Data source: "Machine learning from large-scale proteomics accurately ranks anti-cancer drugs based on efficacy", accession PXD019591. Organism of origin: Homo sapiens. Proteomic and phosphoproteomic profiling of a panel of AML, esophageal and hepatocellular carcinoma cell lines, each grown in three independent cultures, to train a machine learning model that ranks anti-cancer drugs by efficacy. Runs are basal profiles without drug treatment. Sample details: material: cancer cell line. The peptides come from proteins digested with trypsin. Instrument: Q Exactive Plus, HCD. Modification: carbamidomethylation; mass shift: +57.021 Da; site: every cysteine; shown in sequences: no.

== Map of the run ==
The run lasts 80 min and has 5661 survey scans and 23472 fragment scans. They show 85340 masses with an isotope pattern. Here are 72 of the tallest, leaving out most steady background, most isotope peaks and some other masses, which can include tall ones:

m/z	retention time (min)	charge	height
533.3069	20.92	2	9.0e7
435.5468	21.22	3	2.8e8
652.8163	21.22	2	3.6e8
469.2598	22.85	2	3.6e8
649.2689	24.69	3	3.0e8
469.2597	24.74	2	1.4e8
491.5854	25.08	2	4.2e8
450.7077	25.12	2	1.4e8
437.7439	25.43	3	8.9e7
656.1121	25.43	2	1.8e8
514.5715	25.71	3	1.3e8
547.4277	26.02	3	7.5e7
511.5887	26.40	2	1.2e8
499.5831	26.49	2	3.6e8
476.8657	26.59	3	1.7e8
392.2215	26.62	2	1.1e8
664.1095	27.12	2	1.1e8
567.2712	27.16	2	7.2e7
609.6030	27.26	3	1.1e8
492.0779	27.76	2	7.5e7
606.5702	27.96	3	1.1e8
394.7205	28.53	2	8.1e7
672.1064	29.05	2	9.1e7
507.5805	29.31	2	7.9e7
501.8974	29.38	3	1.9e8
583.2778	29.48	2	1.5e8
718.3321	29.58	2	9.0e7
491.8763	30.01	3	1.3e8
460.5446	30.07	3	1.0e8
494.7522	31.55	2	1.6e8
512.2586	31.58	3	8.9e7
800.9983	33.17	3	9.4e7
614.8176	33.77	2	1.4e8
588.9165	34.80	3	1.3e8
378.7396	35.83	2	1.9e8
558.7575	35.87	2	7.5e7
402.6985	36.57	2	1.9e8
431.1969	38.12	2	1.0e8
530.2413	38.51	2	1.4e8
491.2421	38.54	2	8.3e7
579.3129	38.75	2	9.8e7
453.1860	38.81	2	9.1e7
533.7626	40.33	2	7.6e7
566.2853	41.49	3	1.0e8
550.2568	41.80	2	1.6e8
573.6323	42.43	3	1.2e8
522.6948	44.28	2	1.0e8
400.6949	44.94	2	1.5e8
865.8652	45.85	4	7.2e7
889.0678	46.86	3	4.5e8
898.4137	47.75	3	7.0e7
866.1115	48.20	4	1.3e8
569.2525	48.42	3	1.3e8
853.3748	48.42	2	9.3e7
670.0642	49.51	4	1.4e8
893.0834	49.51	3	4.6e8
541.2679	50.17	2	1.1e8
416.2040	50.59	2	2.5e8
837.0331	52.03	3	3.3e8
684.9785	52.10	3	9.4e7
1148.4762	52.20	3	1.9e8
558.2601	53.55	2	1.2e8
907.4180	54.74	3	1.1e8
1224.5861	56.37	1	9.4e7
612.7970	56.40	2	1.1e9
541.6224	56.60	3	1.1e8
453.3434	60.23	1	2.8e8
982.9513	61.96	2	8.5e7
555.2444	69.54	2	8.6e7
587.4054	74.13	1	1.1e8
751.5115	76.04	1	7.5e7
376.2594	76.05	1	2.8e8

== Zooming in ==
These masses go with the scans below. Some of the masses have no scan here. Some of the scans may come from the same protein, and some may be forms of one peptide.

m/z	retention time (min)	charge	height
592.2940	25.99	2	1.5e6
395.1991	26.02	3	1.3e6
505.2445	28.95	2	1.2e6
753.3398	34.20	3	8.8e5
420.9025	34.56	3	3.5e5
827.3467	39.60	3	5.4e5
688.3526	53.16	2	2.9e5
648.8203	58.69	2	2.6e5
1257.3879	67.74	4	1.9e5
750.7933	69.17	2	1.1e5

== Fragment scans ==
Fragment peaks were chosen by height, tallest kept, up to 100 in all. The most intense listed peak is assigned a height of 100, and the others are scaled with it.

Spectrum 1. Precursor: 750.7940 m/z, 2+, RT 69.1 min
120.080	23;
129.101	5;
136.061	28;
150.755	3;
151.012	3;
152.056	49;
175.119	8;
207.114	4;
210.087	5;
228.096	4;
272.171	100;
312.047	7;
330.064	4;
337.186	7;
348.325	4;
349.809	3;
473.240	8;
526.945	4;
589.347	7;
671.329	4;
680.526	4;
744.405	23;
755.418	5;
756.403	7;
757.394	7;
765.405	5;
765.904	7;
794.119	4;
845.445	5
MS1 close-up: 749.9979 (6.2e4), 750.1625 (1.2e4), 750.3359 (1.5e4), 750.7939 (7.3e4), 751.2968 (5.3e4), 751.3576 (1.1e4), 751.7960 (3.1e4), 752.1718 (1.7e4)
Fragment assignments:
120.080: immonium F
175.119: y1
272.171: y2
473.240: internal-PFID
744.405: y6
845.445: y7
Possible identities:
1. S(ph)SSS(ph)FTPFIDPR	very weak
2. S(ph)SS(ph)SFTPFIDPR	very weak
3. SS(ph)SS(ph)FTPFIDPR	very weak
4. SSS(ph)S(ph)FTPFIDPR	very weak
Positional isomers that this scan does not fully resolve.
Protein: Mitogen-activated protein kinase kinase kinase kinase 4 (MAP4K4, O95819), if the peptide is right

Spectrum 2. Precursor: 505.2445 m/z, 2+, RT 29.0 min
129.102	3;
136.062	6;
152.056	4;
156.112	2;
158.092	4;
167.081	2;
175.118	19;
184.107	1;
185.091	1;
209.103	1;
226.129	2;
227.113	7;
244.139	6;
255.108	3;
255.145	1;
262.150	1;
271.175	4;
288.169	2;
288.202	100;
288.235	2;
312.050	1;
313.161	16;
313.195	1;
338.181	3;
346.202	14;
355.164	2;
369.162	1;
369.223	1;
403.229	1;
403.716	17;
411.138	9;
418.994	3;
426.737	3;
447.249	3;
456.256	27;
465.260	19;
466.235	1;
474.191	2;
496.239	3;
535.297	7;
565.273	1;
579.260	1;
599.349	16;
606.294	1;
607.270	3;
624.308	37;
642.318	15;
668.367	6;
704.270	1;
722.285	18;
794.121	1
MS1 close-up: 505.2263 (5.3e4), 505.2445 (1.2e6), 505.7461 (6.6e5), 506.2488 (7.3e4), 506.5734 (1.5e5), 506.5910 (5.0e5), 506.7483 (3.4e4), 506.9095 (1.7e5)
Fragment assignments:
158.092: y1-NH3
175.118: y1
226.129: b2-H2O
227.113: b2-NH3
244.139: b2
255.145: b5-H3PO4++
271.175: y2-NH3
288.202: y2
313.161: b3-H3PO4
403.229: y3
411.138: b3
456.256: precursor-H3PO4++
496.239: precursor-H2O++
599.349: y5
624.308: b6-H3PO4
668.367: y6-H3PO4
704.270: b6-H2O
722.285: b6
Possible identities:
1. SRS(ph)PVDLR	very strong
Protein: Serine/threonine-protein kinase PRP4 homolog (PRP4K, Q13523)

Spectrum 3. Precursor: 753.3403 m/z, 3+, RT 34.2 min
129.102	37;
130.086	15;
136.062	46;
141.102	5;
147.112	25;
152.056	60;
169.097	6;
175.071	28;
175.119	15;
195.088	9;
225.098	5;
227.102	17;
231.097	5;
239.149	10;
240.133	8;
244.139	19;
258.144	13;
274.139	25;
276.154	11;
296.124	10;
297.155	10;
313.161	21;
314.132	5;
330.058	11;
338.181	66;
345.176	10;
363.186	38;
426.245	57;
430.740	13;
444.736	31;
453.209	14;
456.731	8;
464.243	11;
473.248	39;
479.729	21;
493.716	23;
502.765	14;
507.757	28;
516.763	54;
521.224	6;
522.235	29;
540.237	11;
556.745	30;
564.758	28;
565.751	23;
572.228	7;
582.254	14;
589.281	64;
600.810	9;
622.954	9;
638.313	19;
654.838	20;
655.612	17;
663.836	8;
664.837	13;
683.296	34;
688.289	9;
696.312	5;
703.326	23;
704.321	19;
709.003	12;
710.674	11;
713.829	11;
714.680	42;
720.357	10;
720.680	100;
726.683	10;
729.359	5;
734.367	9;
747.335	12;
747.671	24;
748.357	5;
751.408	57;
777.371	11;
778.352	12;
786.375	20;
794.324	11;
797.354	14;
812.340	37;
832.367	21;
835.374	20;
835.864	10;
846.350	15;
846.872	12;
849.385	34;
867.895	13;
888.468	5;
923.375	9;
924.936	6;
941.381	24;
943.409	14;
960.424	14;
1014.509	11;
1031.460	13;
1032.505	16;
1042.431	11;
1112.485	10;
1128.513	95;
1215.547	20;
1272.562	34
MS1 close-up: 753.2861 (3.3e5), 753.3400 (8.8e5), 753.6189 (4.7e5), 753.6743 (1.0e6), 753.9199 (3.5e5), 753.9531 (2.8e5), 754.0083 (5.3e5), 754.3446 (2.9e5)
Fragment assignments:
129.102: y1-H2O
130.086: y1-NH3
141.102: internal-PA-CO
147.112: y1
169.097: internal-PA
195.088: internal-HG
227.102: internal-PE
244.139: b2
258.144: y2-H2O
276.154: y2
296.124: internal-PES-H2O
297.155: internal-PAQ
313.161: b3-H3PO4
314.132: internal-PES
345.176: y3-H2O
363.186: y3
426.245: b4-H3PO4
444.736: b8-H3PO4++
473.248: b9-H3PO4++
516.763: b10-H3PO4++
522.235: b9++
540.237: internal-PAQEN
556.745: b10-H2O++
564.758: y10++
565.751: b10++
589.281: y5
600.810: b12-H3PO4++
664.837: b13-H3PO4++
696.312: y13-H2O++
703.326: y6
713.829: b13++
720.680: precursor-H3PO4+++
729.359: b14-H3PO4++
747.335: precursor-H2O+++
747.671: precursor-NH3+++
751.408: b7-H3PO4
778.352: b14++
786.375: b15-H3PO4++
832.367: y7
835.374: b15++
849.385: b7
867.895: y16++
888.468: b8-H3PO4
960.424: y8
1031.460: y9
1112.485: b10-H2O
1128.513: y10
1215.547: y11
1272.562: y12
Possible identities:
1. RSS(ph)LPLDHGSPAQENPESEK	strong
2. RS(ph)SLPLDHGSPAQENPESEK	very weak
Positional isomers that this scan does not fully resolve.
Protein: DENN domain-containing protein 4C (DENND4C, Q5VZ89)

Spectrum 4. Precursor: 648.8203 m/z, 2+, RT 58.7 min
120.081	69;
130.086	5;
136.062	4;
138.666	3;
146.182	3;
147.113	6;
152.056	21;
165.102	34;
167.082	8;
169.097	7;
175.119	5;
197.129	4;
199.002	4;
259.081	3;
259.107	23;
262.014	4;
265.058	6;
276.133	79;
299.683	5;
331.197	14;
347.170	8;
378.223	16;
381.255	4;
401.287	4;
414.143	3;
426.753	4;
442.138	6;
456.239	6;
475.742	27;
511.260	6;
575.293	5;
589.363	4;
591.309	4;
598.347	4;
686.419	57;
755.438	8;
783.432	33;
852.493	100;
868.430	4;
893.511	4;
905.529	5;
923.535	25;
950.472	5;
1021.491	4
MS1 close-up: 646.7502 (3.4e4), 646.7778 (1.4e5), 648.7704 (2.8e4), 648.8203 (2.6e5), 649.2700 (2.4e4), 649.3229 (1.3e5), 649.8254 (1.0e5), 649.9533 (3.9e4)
Fragment assignments:
120.081: immonium F
169.097: internal-AP
175.119: y1
259.107: b2-NH3
265.058: internal-PS(ph)
276.133: b2
347.170: b3
378.223: y7-H3PO4++
401.287: y3
426.753: y8-H3PO4++
475.742: y8++
511.260: y9++
575.293: y10++
589.363: y5
686.419: y6
755.438: y7-H3PO4
852.493: y8-H3PO4
923.535: y9-H3PO4
950.472: y8
1021.491: y9
Possible identities:
1. FQAPS(ph)PSTLLR	very strong
Protein: Integrator complex subunit 5 (INTS5, Q6P9B9)

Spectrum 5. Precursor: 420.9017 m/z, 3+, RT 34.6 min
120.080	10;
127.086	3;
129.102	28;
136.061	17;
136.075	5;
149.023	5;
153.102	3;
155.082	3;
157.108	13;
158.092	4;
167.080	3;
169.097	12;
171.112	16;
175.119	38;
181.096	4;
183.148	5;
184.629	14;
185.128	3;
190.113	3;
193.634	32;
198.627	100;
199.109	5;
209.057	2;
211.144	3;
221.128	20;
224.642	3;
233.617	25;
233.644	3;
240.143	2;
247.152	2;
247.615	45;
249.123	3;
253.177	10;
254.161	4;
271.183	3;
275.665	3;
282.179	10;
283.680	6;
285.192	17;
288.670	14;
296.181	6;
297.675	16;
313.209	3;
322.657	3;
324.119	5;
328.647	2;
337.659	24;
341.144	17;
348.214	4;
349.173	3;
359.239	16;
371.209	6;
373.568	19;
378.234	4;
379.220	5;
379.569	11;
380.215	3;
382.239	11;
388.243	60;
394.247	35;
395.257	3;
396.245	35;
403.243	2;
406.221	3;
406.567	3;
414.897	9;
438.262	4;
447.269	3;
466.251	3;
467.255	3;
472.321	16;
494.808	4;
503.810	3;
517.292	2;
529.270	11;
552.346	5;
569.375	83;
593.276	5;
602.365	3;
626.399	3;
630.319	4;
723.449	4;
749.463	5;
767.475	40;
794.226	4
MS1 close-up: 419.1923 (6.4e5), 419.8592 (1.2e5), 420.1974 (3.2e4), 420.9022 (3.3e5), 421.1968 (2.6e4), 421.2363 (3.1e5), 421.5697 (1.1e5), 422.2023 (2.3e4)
Fragment assignments:
157.108: b2++
158.092: y1-NH3
171.112: internal-PT-CO
175.119: y1
181.096: internal-PT-H2O
183.148: internal-PL-CO
185.128: internal-LA
198.627: b3-H3PO4++
199.109: internal-PT
211.144: internal-PL
247.152: b4-H3PO4++
247.615: b3++
282.179: internal-PLA
285.192: y5++
296.181: b2-NH3
297.675: b5-H3PO4++
313.209: b2
337.659: b5-H2O++
359.239: y3
388.243: precursor-H3PO4+++
396.245: b3-H3PO4
414.897: precursor-H2O+++
438.262: b8-H3PO4++
472.321: y4
494.808: b9-H3PO4++
503.810: y9-H3PO4++
552.346: y5-NH3
569.375: y5
749.463: y7-H2O
767.475: y7
Possible identities:
1. RRT(ph)PTPLALR	very strong
Protein: Ankyrin-1 (ANK1, P16157)

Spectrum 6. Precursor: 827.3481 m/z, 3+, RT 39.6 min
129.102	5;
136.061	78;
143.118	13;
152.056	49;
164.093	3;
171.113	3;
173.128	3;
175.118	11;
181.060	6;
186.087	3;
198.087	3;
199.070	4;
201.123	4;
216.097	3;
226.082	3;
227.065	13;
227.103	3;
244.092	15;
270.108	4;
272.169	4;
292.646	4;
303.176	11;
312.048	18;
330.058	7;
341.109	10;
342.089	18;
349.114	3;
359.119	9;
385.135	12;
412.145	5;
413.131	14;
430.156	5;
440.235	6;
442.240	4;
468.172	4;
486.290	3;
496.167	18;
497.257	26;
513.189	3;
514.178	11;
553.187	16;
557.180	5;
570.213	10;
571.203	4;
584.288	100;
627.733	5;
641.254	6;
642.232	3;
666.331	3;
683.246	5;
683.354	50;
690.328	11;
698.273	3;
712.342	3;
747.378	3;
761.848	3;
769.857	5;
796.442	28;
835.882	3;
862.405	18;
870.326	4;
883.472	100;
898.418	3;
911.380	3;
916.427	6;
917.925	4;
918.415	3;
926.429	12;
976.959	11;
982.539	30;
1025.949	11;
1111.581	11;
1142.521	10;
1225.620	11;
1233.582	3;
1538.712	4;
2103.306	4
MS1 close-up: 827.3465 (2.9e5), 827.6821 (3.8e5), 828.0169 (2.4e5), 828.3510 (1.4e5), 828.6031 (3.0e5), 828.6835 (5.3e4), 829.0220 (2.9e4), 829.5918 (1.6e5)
Fragment assignments:
173.128: internal-SL-CO
175.118: y1
186.087: internal-GQ
201.123: internal-SL
216.097: a2
226.082: b2-H2O
227.065: b2-NH3
244.092: b2
292.646: y5++
303.176: y2
341.109: b3-H2O
342.089: b3-NH3
359.119: b3
412.145: b4-H2O
413.131: b4-NH3
430.156: b4
440.235: y3
442.240: y8++
497.257: y4
513.189: b5-H2O
514.178: b5-NH3
570.213: b6-H2O
571.203: b6-NH3
584.288: y5
641.254: b7-H2O
642.232: b7-NH3
666.331: y6-NH3
683.354: y6
698.273: b8-H2O
712.342: y13-H3PO4++
769.857: y14-H3PO4++
796.442: y7
862.405: y16-H3PO4++
883.472: y8
926.429: y18-H3PO4++
976.959: y19-H3PO4++
982.539: y9
1025.949: y19++
1111.581: y10
1225.620: y11
1538.712: y14-H3PO4
Possible identities:
1. QDDATGAGQDS(ph)ENEVSLVSGHQR	very strong
Protein: Ankyrin-1 (ANK1, P16157)

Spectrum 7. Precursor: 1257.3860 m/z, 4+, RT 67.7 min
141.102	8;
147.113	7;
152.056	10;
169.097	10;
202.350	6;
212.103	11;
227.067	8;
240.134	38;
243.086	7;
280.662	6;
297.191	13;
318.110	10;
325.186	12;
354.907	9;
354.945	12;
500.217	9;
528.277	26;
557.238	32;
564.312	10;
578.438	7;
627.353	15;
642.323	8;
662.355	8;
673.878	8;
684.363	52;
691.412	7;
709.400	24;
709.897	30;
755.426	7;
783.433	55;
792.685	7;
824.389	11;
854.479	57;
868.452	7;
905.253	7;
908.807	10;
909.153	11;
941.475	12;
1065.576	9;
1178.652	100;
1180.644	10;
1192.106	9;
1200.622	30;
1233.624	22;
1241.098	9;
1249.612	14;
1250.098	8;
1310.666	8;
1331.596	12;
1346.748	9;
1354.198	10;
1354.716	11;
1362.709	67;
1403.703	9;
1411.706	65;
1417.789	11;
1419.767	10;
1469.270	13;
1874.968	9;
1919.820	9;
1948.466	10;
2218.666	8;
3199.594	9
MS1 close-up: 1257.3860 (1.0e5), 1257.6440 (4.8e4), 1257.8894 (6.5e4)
Fragment assignments: nothing assigned
Possible identities: unidentified

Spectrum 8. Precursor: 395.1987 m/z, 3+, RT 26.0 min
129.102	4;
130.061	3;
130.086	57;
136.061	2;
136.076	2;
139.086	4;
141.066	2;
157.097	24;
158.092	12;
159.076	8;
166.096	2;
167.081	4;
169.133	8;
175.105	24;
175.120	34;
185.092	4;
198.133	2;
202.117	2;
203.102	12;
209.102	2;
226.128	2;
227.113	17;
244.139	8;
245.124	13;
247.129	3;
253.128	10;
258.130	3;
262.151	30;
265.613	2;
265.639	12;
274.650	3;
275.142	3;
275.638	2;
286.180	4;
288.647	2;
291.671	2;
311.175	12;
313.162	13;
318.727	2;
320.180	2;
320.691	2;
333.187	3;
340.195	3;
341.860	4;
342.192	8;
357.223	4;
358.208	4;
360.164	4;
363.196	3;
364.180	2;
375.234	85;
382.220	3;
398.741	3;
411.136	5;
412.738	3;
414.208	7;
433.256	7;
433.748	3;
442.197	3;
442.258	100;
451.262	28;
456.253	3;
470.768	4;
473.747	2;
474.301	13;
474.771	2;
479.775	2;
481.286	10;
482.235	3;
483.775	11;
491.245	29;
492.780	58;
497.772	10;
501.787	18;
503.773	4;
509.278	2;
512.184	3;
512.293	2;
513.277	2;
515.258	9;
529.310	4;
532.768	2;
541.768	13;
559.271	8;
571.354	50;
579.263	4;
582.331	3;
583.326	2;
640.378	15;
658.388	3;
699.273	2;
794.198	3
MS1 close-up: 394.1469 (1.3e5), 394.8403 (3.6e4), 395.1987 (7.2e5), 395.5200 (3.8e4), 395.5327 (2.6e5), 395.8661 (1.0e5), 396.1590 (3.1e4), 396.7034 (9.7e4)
Fragment assignments:
158.092: y1-NH3
175.105: a2
175.120: y1
185.092: b2-H2O
203.102: b2
244.139: y2-H2O
245.124: y2-NH3
258.130: b5-H3PO4++
262.151: y2
286.180: y5++
320.691: y6-H3PO4++
357.223: y3-H2O
358.208: y3-NH3
375.234: y3
398.741: y7-H3PO4++
411.136: internal-SRS(ph)
412.738: b8-H3PO4++
442.258: y8-H3PO4++
456.253: b9-H3PO4++
474.301: y4
482.235: y8-H2O++
491.245: y8++
492.780: y9-H3PO4++
512.184: internal-TSRS(ph)
515.258: b5-H3PO4
532.768: y9-H2O++
541.768: y9++
571.354: y5
640.378: y6-H3PO4
Possible identities:
1. TTSRS(ph)PVLSR	very strong
Protein: Mitogen-activated protein kinase kinase kinase kinase 4 (MAP4K4, O95819)

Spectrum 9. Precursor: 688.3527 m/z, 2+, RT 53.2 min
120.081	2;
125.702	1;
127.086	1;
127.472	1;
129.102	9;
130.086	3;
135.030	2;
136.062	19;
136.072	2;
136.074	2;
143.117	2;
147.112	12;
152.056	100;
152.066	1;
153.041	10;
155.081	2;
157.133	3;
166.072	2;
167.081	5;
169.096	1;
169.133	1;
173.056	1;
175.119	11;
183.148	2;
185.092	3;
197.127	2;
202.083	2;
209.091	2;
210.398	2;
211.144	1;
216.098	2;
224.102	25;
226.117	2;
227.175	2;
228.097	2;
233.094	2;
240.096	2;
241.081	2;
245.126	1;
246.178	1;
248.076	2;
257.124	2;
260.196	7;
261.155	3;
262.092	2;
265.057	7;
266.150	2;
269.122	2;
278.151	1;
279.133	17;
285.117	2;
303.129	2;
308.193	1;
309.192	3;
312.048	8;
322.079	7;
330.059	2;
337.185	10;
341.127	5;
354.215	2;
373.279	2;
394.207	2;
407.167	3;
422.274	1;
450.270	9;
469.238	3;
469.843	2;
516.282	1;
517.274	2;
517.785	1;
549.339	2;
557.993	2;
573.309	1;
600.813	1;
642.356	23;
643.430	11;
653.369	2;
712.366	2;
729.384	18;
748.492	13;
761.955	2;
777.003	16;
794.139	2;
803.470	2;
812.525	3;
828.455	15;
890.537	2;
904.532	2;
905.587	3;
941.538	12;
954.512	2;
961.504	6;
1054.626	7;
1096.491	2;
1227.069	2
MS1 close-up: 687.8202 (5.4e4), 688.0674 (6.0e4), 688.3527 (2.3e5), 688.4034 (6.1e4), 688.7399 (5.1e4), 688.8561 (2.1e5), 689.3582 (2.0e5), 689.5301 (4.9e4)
Fragment assignments:
129.102: y1-H2O
130.086: y1-NH3
147.112: y1
167.081: b2-H3PO4
224.102: b3-H3PO4
261.155: y2
265.057: b2
269.122: internal-PGN
322.079: b3
337.185: b4-H3PO4
450.270: b5-H3PO4
549.339: b6-H3PO4
642.356: y6
712.366: y7-NH3
729.384: y7
828.455: y8
941.538: y9
1054.626: y10
Possible identities:
1. S(ph)PGLLVSPGNLNK	very strong
Protein: Myocyte-specific enhancer factor 2C (MEF2C, Q06413)

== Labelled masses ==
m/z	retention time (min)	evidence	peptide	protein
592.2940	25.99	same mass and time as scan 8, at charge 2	TTSRS(ph)PVLSR	MAP4K4
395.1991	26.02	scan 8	TTSRS(ph)PVLSR	MAP4K4
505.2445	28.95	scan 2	SRS(ph)PVDLR	PRP4K
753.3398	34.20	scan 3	RSS(ph)LPLDHGSPAQENPESEK (site uncertain)	DENND4C
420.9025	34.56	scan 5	RRT(ph)PTPLALR	ANK1
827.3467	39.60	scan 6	QDDATGAGQDS(ph)ENEVSLVSGHQR	ANK1
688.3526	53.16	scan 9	S(ph)PGLLVSPGNLNK	MEF2C
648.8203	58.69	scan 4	FQAPS(ph)PSTLLR	INTS5
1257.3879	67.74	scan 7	unknown	-
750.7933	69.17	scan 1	S(ph)SSS(ph)FTPFIDPR (only a guess)	MAP4K4, if the peptide is right

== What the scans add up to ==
- Scans 5 and 6: 2 peptides of Ankyrin-1 (ANK1, P16157). These scans cover residues 1376-1385 and 1656-1678 of its 1881 residues.